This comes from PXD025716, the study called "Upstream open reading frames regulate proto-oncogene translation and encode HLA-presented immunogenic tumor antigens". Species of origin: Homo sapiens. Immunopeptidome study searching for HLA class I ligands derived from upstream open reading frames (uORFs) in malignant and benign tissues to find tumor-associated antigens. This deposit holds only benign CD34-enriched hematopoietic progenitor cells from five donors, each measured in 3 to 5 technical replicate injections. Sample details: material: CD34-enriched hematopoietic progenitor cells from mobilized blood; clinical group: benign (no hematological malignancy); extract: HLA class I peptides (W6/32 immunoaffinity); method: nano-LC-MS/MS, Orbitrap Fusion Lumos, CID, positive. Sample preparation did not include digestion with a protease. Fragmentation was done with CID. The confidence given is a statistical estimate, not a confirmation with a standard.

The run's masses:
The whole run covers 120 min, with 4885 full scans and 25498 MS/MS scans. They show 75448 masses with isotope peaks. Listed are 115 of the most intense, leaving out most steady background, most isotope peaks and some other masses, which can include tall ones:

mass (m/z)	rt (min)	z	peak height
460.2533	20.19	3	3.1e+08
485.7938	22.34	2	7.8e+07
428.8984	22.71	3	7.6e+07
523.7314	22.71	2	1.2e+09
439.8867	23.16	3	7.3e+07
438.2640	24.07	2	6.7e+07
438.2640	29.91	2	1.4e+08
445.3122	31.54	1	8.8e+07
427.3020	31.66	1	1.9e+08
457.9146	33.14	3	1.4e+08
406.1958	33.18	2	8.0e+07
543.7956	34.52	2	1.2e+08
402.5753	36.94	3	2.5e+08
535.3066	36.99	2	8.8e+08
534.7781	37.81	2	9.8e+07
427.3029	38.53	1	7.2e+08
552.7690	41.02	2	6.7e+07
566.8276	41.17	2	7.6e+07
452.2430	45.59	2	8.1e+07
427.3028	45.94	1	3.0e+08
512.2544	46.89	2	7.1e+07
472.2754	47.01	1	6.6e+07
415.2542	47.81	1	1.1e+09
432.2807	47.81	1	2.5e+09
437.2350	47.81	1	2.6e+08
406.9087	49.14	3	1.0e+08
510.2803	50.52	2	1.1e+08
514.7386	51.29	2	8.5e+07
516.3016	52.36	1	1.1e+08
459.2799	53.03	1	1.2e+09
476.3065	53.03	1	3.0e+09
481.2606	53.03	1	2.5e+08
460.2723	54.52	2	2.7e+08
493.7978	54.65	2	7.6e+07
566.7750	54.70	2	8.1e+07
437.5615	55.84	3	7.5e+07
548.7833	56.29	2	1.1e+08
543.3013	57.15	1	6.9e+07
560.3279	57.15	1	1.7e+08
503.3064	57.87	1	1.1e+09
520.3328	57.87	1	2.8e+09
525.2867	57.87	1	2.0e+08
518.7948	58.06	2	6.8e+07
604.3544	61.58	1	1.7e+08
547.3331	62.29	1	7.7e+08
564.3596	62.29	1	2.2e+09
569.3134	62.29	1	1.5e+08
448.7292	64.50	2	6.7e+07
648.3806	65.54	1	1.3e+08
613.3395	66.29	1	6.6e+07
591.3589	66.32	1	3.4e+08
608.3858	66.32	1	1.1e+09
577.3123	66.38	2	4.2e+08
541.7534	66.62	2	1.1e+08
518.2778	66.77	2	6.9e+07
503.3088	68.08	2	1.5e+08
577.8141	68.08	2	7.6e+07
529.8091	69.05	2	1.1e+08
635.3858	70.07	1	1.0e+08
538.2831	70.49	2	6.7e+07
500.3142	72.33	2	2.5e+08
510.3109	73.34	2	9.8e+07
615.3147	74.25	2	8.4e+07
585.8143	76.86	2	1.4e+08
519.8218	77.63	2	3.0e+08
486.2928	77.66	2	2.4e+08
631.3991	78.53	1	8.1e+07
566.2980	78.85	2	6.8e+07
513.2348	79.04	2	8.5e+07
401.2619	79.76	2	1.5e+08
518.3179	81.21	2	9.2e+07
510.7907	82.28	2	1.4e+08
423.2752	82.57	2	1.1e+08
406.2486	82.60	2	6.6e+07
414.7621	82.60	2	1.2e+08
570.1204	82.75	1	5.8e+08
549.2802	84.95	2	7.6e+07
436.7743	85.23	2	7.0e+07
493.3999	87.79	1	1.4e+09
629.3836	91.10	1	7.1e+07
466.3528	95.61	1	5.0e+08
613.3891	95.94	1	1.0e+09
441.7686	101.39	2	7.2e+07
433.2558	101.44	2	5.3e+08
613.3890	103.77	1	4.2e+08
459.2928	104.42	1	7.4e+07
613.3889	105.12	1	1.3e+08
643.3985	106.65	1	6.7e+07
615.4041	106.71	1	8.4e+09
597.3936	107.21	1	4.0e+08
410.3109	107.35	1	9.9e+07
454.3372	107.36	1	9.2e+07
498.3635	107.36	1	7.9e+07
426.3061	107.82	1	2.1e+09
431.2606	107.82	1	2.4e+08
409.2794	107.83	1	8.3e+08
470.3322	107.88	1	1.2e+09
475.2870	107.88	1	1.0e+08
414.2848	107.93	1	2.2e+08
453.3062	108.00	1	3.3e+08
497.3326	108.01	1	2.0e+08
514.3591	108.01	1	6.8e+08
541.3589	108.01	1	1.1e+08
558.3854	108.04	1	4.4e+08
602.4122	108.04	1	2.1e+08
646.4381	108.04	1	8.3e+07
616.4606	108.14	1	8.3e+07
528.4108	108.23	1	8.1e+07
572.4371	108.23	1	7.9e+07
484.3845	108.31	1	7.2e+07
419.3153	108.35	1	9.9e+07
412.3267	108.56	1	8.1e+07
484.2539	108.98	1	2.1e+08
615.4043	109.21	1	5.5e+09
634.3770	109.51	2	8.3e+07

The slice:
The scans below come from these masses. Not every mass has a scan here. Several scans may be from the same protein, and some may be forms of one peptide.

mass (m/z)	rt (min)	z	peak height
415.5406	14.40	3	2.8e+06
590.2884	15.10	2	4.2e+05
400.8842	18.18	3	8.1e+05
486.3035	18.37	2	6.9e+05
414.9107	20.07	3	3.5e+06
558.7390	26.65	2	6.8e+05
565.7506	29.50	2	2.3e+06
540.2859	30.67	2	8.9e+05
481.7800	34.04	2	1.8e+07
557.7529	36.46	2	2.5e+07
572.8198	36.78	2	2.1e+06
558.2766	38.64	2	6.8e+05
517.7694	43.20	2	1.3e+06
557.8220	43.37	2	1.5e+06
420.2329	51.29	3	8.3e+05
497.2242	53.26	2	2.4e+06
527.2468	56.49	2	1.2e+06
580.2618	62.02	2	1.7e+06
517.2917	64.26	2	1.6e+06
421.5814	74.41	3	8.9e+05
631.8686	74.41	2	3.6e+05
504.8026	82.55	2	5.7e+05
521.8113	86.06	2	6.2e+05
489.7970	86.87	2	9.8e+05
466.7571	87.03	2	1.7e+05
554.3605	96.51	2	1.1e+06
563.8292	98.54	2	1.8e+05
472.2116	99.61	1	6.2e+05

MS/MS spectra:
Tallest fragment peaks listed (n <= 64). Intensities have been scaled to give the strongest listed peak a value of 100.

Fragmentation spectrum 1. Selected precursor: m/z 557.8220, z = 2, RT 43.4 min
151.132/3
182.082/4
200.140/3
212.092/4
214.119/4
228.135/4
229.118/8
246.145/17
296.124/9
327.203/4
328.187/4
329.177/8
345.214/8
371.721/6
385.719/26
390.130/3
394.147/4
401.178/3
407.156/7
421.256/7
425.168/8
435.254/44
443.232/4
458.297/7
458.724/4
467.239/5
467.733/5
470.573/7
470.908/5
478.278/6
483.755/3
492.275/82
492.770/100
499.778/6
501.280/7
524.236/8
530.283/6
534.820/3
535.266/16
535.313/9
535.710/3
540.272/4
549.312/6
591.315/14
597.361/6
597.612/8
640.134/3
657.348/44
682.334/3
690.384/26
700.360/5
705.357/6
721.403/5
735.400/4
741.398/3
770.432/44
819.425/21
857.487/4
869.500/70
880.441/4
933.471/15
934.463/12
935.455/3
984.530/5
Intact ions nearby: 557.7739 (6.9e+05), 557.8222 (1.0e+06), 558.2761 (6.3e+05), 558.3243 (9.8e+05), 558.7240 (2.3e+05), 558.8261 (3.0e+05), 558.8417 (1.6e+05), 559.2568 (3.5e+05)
Best candidate: TRYHVLVNL
How sure: 0.99
Assigned peaks: {"internal VN": 214.119, "y2-H2O": 228.135, "y2-NH3": 229.118, "y2": 246.145, "y3-H2O": 327.203, "y3-NH3": 328.187, "b5++": 329.177, "y3": 345.214, "b6++": 385.719, "b7++": 435.254, "y4": 458.297, "b8++": 492.275, "b4-H2O": 540.272, "p-NH3++": 549.312, "b5": 657.348, "b6": 770.432, "y7": 857.487, "b7": 869.500}
Likely also present: FSKDIVENY [z=2] - y1 182.082, y2 296.124, y3 425.168, y4 524.236, b5 591.315, b6 690.384, b7 819.425, y7 880.441, b8 933.471

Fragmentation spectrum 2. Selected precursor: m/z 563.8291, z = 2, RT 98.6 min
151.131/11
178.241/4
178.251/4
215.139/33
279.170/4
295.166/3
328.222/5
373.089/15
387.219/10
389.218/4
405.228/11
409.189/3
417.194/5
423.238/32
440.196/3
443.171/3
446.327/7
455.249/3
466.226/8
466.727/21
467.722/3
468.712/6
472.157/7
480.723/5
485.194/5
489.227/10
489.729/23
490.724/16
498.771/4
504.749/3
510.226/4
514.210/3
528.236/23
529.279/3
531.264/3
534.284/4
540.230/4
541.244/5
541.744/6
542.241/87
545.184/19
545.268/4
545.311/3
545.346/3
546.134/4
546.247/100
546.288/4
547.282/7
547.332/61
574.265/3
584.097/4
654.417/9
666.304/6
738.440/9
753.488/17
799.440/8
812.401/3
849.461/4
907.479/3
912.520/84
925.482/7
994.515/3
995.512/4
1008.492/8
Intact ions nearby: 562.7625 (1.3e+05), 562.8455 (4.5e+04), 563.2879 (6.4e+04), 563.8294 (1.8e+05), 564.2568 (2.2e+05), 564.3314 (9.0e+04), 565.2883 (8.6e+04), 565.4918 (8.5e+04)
Best candidate: ALGFPEALIPV
How sure: 0.90
Assigned peaks: {"y2": 215.139, "y3": 328.222, "b4": 389.218, "y7": 738.440, "b8": 799.440, "b9": 912.520}

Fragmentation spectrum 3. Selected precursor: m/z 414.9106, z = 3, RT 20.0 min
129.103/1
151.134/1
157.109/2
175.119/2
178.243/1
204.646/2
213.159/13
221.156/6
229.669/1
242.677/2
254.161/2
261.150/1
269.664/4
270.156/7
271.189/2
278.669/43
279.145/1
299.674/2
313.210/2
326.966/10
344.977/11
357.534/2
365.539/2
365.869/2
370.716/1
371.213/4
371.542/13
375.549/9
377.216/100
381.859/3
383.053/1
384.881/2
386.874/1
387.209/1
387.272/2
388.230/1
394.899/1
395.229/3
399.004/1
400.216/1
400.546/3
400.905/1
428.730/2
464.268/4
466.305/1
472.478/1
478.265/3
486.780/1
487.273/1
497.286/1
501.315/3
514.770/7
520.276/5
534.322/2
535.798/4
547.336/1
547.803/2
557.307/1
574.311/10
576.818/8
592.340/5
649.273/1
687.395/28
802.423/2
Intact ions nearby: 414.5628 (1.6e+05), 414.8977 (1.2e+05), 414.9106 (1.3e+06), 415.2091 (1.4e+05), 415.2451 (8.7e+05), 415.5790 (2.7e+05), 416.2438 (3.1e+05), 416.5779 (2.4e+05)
Best candidate: RRKDWNVRL
How sure: 0.99
Assigned peaks: {"b2++": 157.109, "b3++": 221.156, "b4-H2O++": 269.664, "b4-NH3++": 270.156, "b4++": 278.669, "b2": 313.210, "y3": 387.272, "b6++": 428.730, "b7++": 478.265, "y4": 501.315, "b8-NH3++": 547.803, "y5": 687.395, "y6": 802.423}

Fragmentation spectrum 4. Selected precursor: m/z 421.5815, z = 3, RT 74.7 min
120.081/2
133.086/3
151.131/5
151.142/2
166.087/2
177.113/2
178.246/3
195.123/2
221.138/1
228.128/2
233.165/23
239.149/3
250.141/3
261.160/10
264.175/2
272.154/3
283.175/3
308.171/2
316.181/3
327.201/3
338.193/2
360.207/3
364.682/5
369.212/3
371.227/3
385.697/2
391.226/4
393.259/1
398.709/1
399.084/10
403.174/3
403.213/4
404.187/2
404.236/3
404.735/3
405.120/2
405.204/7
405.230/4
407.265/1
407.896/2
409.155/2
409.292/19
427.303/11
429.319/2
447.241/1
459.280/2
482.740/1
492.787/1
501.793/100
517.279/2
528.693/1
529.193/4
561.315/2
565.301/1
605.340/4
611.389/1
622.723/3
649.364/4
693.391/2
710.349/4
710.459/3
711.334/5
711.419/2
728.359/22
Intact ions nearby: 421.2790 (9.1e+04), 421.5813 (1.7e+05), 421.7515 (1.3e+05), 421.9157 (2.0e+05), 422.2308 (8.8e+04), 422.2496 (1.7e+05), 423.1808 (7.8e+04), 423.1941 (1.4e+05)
Best candidate: FIPKFITHLF
How sure: 0.85
Could also be: another sequence or form [0.15]
Assigned peaks: {"immonium F": 120.081, "y1": 166.087, "a2": 233.165, "b2": 261.160, "b8++": 492.787, "y8++": 501.793, "y4": 517.279}

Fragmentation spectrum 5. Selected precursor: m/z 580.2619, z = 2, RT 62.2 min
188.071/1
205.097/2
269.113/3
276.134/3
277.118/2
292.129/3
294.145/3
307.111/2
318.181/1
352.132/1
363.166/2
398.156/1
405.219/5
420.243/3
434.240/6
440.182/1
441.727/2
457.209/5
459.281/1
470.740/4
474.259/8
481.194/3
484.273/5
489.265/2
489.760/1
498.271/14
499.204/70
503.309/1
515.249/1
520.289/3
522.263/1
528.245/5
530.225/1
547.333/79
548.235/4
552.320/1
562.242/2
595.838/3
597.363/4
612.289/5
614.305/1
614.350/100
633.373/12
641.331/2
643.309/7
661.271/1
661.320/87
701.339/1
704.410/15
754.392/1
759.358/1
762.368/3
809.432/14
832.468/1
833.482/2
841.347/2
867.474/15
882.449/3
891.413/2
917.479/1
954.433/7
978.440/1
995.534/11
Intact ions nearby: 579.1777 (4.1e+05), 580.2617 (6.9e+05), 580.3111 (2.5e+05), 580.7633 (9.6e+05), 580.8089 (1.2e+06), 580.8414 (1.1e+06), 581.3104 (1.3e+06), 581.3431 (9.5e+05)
Best candidate: SEPSFITESY
How sure: 0.99
Assigned peaks: {"y2": 269.113, "y3": 398.156, "y4-H2O": 481.194, "y4": 499.204, "b5-H2O": 530.225, "b5": 548.235, "y5": 612.289, "b6-H2O": 643.309, "b6": 661.320, "y6": 759.358, "b7": 762.368, "b8": 891.413, "b9": 978.440}
Likely also present: SRLYIAYQF [z=2] - y2 294.145, y3 457.209, b4 520.289, y4 528.245, b5 633.373, y5 641.331, b6 704.410, b7 867.474, y7 917.479, b8 995.534

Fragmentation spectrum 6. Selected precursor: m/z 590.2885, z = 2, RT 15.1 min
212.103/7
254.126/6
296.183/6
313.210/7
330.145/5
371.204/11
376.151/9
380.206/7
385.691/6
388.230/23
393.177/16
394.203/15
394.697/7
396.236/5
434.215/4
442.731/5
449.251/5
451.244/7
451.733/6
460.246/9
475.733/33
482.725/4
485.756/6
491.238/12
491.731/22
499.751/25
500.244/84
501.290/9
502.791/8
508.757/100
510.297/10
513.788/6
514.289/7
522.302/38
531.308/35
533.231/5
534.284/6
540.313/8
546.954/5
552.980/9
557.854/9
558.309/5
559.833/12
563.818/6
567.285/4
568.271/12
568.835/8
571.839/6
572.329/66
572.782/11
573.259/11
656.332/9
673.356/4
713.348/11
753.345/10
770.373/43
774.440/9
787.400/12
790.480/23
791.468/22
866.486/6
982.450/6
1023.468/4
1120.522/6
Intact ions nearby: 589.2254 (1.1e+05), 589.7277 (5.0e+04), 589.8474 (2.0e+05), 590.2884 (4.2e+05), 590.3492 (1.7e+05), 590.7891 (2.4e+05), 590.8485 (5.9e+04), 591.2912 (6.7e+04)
Best candidate: RRMTQNPNY
How sure: 0.99
Assigned peaks: {"b2-NH3": 296.183, "b2": 313.210, "y3-NH3": 376.151, "b6-NH3++": 385.691, "y3": 393.177, "b6++": 394.203, "b7-NH3++": 434.215, "b7++": 442.731, "b8-NH3++": 491.238, "b8++": 499.751, "b5-NH3": 656.332, "b5": 673.356, "b6-NH3": 770.373, "b6": 787.400, "y8": 1023.468}

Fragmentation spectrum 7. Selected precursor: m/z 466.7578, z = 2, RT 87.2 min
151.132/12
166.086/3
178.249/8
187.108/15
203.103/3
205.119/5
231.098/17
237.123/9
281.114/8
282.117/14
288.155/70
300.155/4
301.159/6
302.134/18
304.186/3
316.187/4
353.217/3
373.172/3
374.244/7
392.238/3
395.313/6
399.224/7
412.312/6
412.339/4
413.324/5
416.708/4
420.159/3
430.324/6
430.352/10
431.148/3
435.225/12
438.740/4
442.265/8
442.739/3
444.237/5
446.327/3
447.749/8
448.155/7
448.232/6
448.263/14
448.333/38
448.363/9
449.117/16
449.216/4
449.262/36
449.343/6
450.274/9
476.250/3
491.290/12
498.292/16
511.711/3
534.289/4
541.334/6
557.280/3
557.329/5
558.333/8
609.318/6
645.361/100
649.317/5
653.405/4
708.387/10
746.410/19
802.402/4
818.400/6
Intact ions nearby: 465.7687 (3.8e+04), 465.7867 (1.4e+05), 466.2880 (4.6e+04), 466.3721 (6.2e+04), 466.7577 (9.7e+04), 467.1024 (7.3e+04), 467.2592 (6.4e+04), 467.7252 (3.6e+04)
Best candidate: GLLDVFTPA
How sure: 0.99
Assigned peaks: {"y2": 187.108, "y3": 288.155, "b4": 399.224, "y4": 435.225, "b5": 498.292, "y5": 534.289, "b6": 645.361, "y6": 649.317, "b7": 746.410}

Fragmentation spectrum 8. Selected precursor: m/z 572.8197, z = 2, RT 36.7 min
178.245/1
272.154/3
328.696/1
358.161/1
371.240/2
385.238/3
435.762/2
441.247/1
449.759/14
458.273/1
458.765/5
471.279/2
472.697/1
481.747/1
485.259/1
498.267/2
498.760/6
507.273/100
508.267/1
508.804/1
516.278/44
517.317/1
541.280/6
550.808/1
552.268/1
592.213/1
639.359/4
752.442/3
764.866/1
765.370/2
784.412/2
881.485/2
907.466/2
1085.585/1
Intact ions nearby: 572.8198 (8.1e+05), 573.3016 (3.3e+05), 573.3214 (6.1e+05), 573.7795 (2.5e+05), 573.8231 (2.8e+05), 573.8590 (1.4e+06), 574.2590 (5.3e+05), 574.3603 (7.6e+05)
Best candidate: RRTEIIEDL
How sure: 0.99
Assigned peaks: {"b4++": 272.154, "b5++": 328.696, "y3-H2O": 358.161, "b6++": 385.238, "b7-NH3++": 441.247, "b7++": 449.759, "internal EIIE": 485.259, "b8-H2O++": 498.267, "b8-NH3++": 498.760, "b8++": 507.273, "b5-NH3": 639.359, "b6-NH3": 752.442, "b7-NH3": 881.485}

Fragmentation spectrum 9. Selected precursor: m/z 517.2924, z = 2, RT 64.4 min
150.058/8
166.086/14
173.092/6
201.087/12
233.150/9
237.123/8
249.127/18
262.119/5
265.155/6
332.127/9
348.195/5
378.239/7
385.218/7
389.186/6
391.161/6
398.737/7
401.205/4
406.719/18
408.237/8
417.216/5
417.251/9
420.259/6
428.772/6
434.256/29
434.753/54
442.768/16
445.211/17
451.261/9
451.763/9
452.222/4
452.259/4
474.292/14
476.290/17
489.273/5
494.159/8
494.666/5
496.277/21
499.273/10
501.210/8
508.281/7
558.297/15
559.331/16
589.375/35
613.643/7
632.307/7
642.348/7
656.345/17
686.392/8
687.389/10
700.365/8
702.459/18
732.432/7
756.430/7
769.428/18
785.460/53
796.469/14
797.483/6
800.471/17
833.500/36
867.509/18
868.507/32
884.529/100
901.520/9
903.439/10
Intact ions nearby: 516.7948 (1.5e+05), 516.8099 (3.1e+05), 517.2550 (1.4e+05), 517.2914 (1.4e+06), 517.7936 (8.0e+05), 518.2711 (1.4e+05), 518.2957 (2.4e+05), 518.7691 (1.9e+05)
Best candidate: AEMILKVVM
How sure: 0.99
Assigned peaks: {"y1": 150.058, "a2": 173.092, "b2": 201.087, "y2": 249.127, "b3": 332.127, "y3": 348.195, "a4": 417.216, "y7++": 417.251, "b8-NH3++": 434.256, "b8++": 442.768, "b4": 445.211, "y4": 476.290, "b5": 558.297, "y5": 589.375, "b6": 686.392, "y6": 702.459, "b7": 785.460, "y7": 833.500, "b8-NH3": 867.509, "b8": 884.529}

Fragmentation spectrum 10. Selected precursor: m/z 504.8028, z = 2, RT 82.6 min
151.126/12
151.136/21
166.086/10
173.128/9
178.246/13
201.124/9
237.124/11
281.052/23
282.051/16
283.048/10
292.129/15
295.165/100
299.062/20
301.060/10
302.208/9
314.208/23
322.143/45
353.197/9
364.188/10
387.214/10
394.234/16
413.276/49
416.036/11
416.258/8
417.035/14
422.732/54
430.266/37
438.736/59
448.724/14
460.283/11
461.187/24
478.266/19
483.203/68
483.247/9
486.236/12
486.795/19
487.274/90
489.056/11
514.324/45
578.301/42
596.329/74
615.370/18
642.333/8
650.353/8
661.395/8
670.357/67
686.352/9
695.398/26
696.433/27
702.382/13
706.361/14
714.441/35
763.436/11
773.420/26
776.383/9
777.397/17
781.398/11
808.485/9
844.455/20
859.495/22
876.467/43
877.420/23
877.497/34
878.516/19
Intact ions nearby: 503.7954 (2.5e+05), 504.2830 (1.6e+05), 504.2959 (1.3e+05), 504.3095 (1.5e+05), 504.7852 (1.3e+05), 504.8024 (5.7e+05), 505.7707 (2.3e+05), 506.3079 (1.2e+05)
Best candidate: SLIVTTVYL
How sure: 0.99
Assigned peaks: {"a2": 173.128, "b2": 201.124, "y2": 295.165, "b3": 314.208, "internal TVY": 364.188, "y3": 394.234, "b4": 413.276, "b5": 514.324, "y5": 596.329, "b6": 615.370, "y6": 695.398, "b7-H2O": 696.433, "b7": 714.441, "y7": 808.485, "b8-H2O": 859.495, "b8": 877.497}
Likely also present: MYVAIQAVL [z=2] - y3 302.208, y4 430.266, b5 578.301, b6 706.361, b7 777.397, b8 876.467

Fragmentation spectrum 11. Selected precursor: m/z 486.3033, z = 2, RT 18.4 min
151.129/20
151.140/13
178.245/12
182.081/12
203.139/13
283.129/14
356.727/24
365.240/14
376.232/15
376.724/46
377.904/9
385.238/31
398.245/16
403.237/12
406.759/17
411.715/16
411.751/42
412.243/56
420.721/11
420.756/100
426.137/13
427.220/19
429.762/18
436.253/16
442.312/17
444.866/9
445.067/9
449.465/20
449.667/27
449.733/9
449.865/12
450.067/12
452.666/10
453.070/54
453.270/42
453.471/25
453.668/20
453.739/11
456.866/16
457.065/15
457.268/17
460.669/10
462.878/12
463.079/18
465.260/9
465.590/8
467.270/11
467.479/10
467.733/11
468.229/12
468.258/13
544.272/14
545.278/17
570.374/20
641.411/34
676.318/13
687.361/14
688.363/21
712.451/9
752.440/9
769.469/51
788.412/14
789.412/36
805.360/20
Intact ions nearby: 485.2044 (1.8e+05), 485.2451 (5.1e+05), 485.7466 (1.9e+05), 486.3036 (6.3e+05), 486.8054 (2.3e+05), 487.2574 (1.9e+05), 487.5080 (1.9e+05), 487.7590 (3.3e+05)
Best candidate: KRITAAQAL
How sure: 0.60
Could also be: KRLTAAQAL [0.35]
These differ only by I and L, which have the same mass.
Assigned peaks under the best match: {"y2": 203.139, "b7-H2O++": 376.232, "b7-NH3++": 376.724, "b7++": 385.238, "b8-H2O++": 411.751, "b8-NH3++": 412.243, "b8++": 420.756, "b5": 570.374, "b6": 641.411, "b7-NH3": 752.440, "b7": 769.469}

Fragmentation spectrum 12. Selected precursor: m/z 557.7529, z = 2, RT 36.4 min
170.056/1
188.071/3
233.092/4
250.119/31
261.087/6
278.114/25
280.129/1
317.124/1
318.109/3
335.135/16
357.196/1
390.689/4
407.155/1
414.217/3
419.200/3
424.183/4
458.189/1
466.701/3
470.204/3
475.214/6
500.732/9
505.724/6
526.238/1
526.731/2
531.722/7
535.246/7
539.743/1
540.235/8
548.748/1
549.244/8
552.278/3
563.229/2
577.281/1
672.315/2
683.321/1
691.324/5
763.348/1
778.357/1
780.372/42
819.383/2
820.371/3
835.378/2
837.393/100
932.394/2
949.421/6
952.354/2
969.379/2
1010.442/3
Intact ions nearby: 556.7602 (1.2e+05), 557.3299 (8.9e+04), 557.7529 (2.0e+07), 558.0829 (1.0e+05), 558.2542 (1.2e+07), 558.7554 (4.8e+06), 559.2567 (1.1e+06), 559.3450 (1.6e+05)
Best candidate: NYGPMKSGNF
How sure: 0.99
Assigned peaks: {"a2": 250.119, "b2-NH3": 261.087, "b2": 278.114, "y2": 280.129, "b3-H2O": 317.124, "b3-NH3": 318.109, "b3": 335.135, "internal PMK": 357.196, "y7++": 390.689, "y4-NH3": 407.155, "internal GPMK": 414.217, "y8++": 419.200, "y4": 424.183, "b9-NH3++": 466.701, "b9++": 475.214, "y9++": 500.732, "p-H2O++": 548.748, "p-NH3++": 549.244, "y5": 552.278, "b5": 563.229, "y6": 683.321, "b6": 691.324, "y7-NH3": 763.348, "b7": 778.357, "y7": 780.372, "y8-H2O": 819.383, "y8-NH3": 820.371, "b8": 835.378, "y8": 837.393, "b9-NH3": 932.394, "b9": 949.421}

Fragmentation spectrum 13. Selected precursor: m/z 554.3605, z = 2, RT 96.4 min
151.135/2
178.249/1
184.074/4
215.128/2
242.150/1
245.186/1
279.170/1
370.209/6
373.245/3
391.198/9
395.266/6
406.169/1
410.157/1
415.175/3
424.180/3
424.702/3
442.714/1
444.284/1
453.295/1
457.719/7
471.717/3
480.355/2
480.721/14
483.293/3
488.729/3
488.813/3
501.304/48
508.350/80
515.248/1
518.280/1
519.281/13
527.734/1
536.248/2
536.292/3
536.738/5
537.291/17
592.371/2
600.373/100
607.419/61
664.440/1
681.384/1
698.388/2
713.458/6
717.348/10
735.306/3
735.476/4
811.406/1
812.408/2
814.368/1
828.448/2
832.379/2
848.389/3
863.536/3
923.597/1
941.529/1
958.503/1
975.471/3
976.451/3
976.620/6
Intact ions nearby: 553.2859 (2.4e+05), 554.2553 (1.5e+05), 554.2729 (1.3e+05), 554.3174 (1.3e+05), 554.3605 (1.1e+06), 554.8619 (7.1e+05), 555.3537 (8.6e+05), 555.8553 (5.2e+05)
Best candidate: ALPLIVGAQLI
How sure: 0.99
Assigned peaks: {"internal QL": 242.150, "y2": 245.186, "internal GAQL": 370.209, "y3": 373.245, "b4": 395.266, "y4": 444.284, "a5": 480.355, "y5": 501.304, "b5": 508.350, "y6": 600.373, "b6": 607.419, "b7": 664.440, "y7": 713.458, "b8": 735.476, "b9": 863.536, "y9": 923.597, "b10": 976.620}

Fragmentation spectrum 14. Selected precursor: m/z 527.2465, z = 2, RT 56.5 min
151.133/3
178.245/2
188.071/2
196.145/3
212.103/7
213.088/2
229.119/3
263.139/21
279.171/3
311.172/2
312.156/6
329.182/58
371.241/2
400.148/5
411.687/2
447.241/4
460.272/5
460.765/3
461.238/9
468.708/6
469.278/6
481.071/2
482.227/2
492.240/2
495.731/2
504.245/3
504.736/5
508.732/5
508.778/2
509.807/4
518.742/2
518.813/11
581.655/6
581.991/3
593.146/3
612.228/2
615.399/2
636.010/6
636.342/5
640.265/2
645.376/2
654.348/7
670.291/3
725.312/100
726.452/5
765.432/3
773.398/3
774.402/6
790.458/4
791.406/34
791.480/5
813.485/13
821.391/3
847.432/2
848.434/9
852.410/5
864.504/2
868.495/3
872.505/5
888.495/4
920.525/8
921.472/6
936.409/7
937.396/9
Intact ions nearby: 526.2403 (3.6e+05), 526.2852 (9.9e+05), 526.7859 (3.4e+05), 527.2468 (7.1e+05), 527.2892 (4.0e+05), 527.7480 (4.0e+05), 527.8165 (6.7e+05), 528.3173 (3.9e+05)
Best candidate: HMMPDLPNV
How sure: 0.99
Assigned peaks: {"internal PN": 212.103, "internal PD": 213.088, "internal DL": 229.119, "y3-H2O": 311.172, "y3-NH3": 312.156, "y3": 329.182, "b3": 400.148, "b7++": 411.687, "b8++": 468.708, "b5": 612.228, "y6-H2O": 636.342, "y6": 654.348, "b6": 725.312, "b8": 936.409}

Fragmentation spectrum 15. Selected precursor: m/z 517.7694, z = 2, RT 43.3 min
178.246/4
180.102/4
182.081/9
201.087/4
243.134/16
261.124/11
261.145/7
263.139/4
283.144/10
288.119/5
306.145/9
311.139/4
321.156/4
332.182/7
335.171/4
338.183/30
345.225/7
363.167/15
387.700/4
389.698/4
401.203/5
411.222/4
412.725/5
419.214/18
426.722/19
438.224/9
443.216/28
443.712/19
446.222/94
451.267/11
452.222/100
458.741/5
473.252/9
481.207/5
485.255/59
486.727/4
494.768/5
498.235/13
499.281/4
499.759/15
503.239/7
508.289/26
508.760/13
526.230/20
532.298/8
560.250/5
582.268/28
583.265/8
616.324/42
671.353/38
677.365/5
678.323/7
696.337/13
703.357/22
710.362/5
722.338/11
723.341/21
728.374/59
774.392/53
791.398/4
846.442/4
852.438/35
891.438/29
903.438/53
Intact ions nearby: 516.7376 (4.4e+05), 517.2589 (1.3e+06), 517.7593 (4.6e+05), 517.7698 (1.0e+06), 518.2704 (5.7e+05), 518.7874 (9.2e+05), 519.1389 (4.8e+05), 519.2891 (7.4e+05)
Best candidate: SRMQLSAEL
How sure: 0.99
Assigned peaks: {"y2-H2O": 243.134, "y2": 261.145, "internal SAE": 288.119, "y3": 332.182, "b7++": 387.700, "y4-H2O": 401.203, "y4": 419.214, "b8-H2O++": 443.216, "b8-NH3++": 443.712, "b8++": 452.222, "b4": 503.239, "p-H2O++": 508.760, "y5": 532.298, "b5": 616.324, "b6": 703.357, "b7": 774.392, "y7": 791.398, "b8": 903.438}
Likely also present: AAYGYGIRY [z=2] - y1 182.081, b3 306.145, y2 338.183, b4 363.167, y3 451.267, y4 508.289, b5 526.230, y5 671.353, b7 696.337, y6 728.374, b8 852.438, y7 891.438

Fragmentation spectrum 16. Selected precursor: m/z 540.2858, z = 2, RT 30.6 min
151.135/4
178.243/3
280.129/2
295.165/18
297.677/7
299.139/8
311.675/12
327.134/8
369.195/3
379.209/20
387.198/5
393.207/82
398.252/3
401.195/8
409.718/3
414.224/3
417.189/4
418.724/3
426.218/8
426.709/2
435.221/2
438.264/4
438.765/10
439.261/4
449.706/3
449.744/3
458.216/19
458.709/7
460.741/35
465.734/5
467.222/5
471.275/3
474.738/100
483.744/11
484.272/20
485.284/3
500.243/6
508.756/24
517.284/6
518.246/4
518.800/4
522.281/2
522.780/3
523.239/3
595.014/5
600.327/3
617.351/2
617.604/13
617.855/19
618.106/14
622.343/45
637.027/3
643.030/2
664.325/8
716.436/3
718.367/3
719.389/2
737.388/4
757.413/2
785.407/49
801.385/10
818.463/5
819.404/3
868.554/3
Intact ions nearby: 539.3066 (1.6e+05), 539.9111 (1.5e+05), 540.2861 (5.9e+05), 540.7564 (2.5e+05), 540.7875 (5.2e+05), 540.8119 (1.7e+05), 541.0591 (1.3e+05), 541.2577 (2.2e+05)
Best candidate: GRIASHYYI
How sure: 0.99
Assigned peaks: {"y2": 295.165, "internal YY-CO": 299.139, "b6++": 311.675, "internal YY": 327.134, "b7++": 393.207, "b4": 398.252, "b8-H2O++": 465.734, "b8++": 474.738, "b5": 485.284, "b6": 622.343, "a7": 757.413, "b7": 785.407}

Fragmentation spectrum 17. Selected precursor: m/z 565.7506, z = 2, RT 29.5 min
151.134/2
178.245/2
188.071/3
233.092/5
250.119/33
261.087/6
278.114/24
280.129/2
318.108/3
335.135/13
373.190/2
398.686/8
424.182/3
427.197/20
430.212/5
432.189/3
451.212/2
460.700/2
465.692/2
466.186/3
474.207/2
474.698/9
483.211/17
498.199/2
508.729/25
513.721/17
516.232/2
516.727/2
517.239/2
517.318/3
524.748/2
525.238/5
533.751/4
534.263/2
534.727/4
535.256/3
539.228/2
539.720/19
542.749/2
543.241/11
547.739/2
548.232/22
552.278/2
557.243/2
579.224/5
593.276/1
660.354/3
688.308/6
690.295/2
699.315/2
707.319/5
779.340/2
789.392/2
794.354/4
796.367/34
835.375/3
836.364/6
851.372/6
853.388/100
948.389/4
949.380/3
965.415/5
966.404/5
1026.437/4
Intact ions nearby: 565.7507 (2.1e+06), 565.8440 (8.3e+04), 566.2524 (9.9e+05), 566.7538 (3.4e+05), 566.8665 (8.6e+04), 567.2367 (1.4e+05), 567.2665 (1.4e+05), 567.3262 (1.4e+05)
Compared with scan 12, this peptide measures about 16.00 Da heavier. Shared peaks include scan 12's b2, b3, y2, y4 and y5. Shifted by that mass: that scan's b5 to 579.224, b6 to 707.319, b7 to 794.354, b8 to 851.372, b9 to 965.415.
Best candidate: NYGPM(ox)KSGNF
How sure: 0.99
Assigned peaks: {"a2": 250.119, "b2-NH3": 261.087, "b2": 278.114, "y2": 280.129, "b3-NH3": 318.108, "b3": 335.135, "internal PM(ox)K": 373.190, "y7++": 398.686, "y4": 424.182, "y8++": 427.197, "internal GPM(ox)K": 430.212, "b4": 432.189, "b9-H2O++": 474.207, "b9-NH3++": 474.698, "b9++": 483.211, "y9++": 508.729, "p-CH4SO++": 533.751, "y5-H2O": 534.263, "y5-NH3": 535.256, "y5": 552.278, "p-NH3++": 557.243, "b5": 579.224, "b6-NH3": 690.295, "y6": 699.315, "b6": 707.319, "y7-NH3": 779.340, "y8-CH4SO": 789.392, "b7": 794.354, "y7": 796.367, "y8-H2O": 835.375, "y8-NH3": 836.364, "b8": 851.372, "y8": 853.388, "b9-NH3": 948.389, "b9": 965.415}

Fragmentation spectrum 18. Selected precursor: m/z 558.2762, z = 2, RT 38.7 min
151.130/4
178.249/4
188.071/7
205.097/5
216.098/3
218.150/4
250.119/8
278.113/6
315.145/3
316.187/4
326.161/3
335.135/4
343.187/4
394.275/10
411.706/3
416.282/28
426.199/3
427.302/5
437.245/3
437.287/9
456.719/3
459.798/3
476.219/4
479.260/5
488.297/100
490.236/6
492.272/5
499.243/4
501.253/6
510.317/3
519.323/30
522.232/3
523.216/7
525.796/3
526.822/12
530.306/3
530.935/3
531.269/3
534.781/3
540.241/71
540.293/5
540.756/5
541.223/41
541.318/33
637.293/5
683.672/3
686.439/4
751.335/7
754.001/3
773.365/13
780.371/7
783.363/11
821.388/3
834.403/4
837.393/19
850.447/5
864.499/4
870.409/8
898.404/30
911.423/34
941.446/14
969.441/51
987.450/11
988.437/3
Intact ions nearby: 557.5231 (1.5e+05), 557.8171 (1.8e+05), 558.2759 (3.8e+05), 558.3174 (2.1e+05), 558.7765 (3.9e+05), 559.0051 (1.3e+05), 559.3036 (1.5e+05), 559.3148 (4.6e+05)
Best candidate: WRYMGGFAK
How sure: 0.99
Assigned peaks: {"y2": 218.150, "b2-NH3": 326.161, "b2": 343.187, "y8-NH3++": 456.719, "b8-H2O++": 476.219, "y5": 479.260, "b4": 637.293, "b6": 751.335, "y7": 773.365, "a7": 870.409, "b7": 898.404, "a8": 941.446, "b8": 969.441}

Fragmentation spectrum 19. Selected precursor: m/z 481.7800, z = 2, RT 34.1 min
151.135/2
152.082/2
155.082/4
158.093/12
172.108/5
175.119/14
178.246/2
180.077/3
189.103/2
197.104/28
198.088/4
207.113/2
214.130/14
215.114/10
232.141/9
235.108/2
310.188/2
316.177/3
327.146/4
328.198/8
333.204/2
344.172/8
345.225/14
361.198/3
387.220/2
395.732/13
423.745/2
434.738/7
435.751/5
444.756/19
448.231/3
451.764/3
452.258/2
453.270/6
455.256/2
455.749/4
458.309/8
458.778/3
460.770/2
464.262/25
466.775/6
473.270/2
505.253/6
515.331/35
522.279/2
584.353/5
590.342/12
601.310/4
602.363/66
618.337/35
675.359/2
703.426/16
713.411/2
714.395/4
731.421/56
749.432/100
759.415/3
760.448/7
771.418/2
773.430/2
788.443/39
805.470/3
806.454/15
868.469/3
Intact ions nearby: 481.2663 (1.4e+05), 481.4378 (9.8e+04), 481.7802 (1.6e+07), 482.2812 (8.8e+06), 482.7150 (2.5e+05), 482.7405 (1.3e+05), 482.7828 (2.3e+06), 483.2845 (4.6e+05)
Best candidate: GRFSGLLGR
How sure: 0.99
Assigned peaks: {"y1-NH3": 158.093, "y1": 175.119, "b2-NH3": 197.104, "internal FS-CO": 207.113, "b2": 214.130, "y2-NH3": 215.114, "y2": 232.141, "internal FS": 235.108, "y3-NH3": 328.198, "a3": 333.204, "b3-NH3": 344.172, "y3": 345.225, "b3": 361.198, "y8-NH3++": 444.756, "b4": 448.231, "y8++": 453.270, "y4": 458.309, "p-NH3++": 473.270, "b5": 505.253, "y5": 515.331, "y6-H2O": 584.353, "a6": 590.342, "b6-NH3": 601.310, "y6": 602.363, "b6": 618.337, "a7": 703.426, "b7-H2O": 713.411, "b7-NH3": 714.395, "b7": 731.421, "y7": 749.432, "a8": 760.448, "b8-NH3": 771.418, "b8": 788.443}

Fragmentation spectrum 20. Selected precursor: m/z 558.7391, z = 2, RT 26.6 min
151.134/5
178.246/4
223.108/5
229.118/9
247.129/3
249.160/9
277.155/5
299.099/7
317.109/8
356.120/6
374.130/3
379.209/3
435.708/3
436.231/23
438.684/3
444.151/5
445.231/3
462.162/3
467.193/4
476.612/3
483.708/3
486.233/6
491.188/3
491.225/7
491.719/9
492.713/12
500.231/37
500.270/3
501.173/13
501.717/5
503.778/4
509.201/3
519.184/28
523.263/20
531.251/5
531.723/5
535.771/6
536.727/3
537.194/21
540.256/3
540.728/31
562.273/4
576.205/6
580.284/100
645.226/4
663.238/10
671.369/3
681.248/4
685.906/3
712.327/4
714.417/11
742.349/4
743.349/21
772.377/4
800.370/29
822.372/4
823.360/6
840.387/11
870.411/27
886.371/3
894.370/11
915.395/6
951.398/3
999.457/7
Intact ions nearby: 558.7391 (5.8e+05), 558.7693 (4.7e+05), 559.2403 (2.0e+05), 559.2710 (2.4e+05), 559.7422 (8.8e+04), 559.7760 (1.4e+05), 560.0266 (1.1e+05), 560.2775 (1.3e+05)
Best candidate: GGSDGYGSGRGF
How sure: 0.99
Assigned peaks: {"y2": 223.108, "b4-H2O": 299.099, "b4": 317.109, "b5-H2O": 356.120, "b5": 374.130, "y3": 379.209, "y4": 436.231, "b10-H2O++": 438.684, "b11-H2O++": 467.193, "y10-H2O++": 492.713, "y10++": 501.717, "a6": 509.201, "b6-H2O": 519.184, "y5": 523.263, "b6": 537.194, "y6-H2O": 562.273, "b7-H2O": 576.205, "y6": 580.284, "b8-H2O": 663.238, "b8": 681.248, "y7": 743.349, "y8": 800.370, "b10": 894.370, "y9": 915.395, "b11": 951.398}

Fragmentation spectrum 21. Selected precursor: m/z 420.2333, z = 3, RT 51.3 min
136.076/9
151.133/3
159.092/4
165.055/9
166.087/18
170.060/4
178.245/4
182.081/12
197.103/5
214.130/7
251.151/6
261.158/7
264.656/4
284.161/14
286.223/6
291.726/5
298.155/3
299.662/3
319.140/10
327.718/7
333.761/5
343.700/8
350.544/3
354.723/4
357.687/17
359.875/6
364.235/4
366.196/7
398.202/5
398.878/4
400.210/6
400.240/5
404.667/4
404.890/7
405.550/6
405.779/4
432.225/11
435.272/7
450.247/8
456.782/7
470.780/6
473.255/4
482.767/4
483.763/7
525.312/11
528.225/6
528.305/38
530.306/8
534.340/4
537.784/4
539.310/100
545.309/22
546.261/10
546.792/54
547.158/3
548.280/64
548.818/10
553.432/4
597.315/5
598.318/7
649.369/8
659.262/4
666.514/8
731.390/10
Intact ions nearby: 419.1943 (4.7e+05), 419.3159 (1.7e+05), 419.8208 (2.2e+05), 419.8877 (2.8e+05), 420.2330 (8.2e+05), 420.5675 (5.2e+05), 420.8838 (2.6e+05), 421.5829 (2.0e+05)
Best candidate: GRWKWLLHY
How sure: 0.99
Assigned peaks: {"immonium Y": 136.076, "immonium W": 159.092, "y1": 182.081, "b2-NH3": 197.103, "b2": 214.130, "b4++": 264.656, "y2": 319.140, "internal LLH": 364.235, "y5++": 366.196, "b3": 400.210, "y3": 432.225, "b7++": 470.780, "b4": 528.305, "b8-H2O++": 530.306, "b8++": 539.310, "y4": 545.309, "y5": 731.390}

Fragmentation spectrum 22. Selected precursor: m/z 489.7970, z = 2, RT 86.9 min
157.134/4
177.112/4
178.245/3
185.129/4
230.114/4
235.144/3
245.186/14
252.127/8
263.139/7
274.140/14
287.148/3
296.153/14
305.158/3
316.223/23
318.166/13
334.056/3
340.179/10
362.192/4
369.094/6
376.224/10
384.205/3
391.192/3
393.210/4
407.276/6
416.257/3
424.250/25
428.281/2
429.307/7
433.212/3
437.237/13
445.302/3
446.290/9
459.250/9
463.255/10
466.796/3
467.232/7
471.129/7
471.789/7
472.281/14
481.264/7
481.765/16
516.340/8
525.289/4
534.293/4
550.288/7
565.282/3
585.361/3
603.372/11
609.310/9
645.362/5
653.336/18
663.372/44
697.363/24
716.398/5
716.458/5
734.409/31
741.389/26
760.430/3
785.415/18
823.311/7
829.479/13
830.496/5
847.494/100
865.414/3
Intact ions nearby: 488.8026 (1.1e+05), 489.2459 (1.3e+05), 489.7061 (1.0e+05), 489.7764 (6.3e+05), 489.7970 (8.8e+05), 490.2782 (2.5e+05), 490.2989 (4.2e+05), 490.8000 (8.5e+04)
Best candidate: VYISSLALL
How sure: 0.99
Assigned peaks: {"internal LA-CO": 157.134, "internal LA": 185.129, "a2": 235.144, "y2": 245.186, "b2": 263.139, "y3": 316.223, "b3": 376.224, "y4": 429.307, "b4": 463.255, "y5": 516.340, "b5": 550.288, "y6-H2O": 585.361, "y6": 603.372, "b6-H2O": 645.362, "b6": 663.372, "b7-H2O": 716.398, "y7": 716.458, "b7": 734.409, "b8-H2O": 829.479, "b8": 847.494}

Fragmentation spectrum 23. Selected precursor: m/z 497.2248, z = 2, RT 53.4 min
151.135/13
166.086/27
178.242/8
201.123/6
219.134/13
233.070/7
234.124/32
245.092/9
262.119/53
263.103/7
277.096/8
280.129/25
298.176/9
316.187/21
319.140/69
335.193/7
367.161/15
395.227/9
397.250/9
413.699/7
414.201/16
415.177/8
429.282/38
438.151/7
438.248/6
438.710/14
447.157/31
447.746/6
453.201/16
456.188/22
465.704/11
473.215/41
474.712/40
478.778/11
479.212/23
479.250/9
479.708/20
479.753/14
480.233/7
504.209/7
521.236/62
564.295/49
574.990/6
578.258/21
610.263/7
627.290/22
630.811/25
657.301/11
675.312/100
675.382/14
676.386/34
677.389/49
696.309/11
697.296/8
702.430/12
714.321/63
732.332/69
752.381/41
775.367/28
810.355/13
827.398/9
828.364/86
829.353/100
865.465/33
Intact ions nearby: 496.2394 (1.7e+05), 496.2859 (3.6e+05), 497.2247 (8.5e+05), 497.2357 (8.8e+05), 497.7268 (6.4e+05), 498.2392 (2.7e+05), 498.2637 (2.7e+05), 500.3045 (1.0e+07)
Best candidate: NFGPGPGSNF
How sure: 0.99
Assigned peaks: {"y1": 166.086, "a2": 234.124, "b2-NH3": 245.092, "b2": 262.119, "y2-NH3": 263.103, "y2": 280.129, "b3": 319.140, "y3": 367.161, "b5-NH3": 456.188, "b5": 473.215, "y5-NH3": 504.209, "y5": 521.236, "y6": 578.258, "b7-NH3": 610.263, "b7": 627.290, "y7-H2O": 657.301, "y7": 675.312, "b8-H2O": 696.309, "b8-NH3": 697.296, "b8": 714.321, "y8": 732.332, "b9-H2O": 810.355, "b9": 828.364}

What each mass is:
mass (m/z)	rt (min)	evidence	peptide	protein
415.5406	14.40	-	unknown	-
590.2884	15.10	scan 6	RRMTQNPNY	SNRNP200
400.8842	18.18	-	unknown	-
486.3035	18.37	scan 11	KRITAAQAL (I or L uncertain)	MAPK14 (or a close relative)
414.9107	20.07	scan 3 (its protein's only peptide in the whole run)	RRKDWNVRL	DNMT3B (rests on one peptide)
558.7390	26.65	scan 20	GGSDGYGSGRGF	HNRNPA2B1
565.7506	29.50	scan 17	NYGPM(ox)KSGNF	HNRNPA2B1
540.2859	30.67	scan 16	GRIASHYYI	SNRNP200
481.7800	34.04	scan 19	GRFSGLLGR	IL16
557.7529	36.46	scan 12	NYGPMKSGNF	HNRNPA2B1
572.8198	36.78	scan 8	RRTEIIEDL	TNPO3
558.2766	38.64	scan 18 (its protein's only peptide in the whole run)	WRYMGGFAK	NDUFB3 (rests on one peptide)
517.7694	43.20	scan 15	SRMQLSAEL	SNRNP200
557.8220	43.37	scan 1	TRYHVLVNL	SNRNP200
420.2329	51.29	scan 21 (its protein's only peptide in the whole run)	GRWKWLLHY	TASOR2 (rests on one peptide)
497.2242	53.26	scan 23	NFGPGPGSNF	HNRNPA2B1
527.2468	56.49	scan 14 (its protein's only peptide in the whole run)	HMMPDLPNV	ELP3 (rests on one peptide)
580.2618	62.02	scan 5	SEPSFITESY	ETS1
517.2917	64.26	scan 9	AEMILKVVM	VPS53
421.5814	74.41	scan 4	FIPKFITHLF	VPS53
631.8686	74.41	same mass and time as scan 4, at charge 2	FIPKFITHLF	VPS53
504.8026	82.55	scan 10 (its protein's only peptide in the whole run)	SLIVTTVYL	ACER3 (rests on one peptide)
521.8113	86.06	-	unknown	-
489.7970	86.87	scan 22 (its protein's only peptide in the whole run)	VYISSLALL	PSMD14 (rests on one peptide)
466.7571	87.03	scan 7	GLLDVFTPA	MAPK14 (or a close relative)
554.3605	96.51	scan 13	ALPLIVGAQLI	HP1BP3
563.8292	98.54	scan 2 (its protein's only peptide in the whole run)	ALGFPEALIPV	ATP2A2 (rests on one peptide)
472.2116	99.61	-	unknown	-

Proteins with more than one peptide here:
- Scans 1, 6, 15 and 16: 4 peptides of U5 small nuclear ribonucleoprotein 200 kDa helicase (SNRNP200, O75643). These scans cover residues 167-175, 985-993, 1762-1770 and 1900-1908 of its 2136 residues.
- Scans 4 and 9: 2 peptides of Vacuolar protein sorting-associated protein 53 homolog (VPS53, Q5VIR6). These scans cover residues 674-683 and 736-744 of its 832 residues.
- Scans 7 and 11: 2 peptides of Mitogen-activated protein kinase 14 (MAPK14, Q16539). These scans cover residues 85-93 and 295-303 of its 360 residues. Each could also come from a close relative.
- Scans 12, 17, 20 and 23: 3 peptides of Heterogeneous nuclear ribonucleoproteins A2/B1 (HNRNPA2B1, P22626). These scans cover residues 218-227, 229-240 and 312-321 of its 353 residues.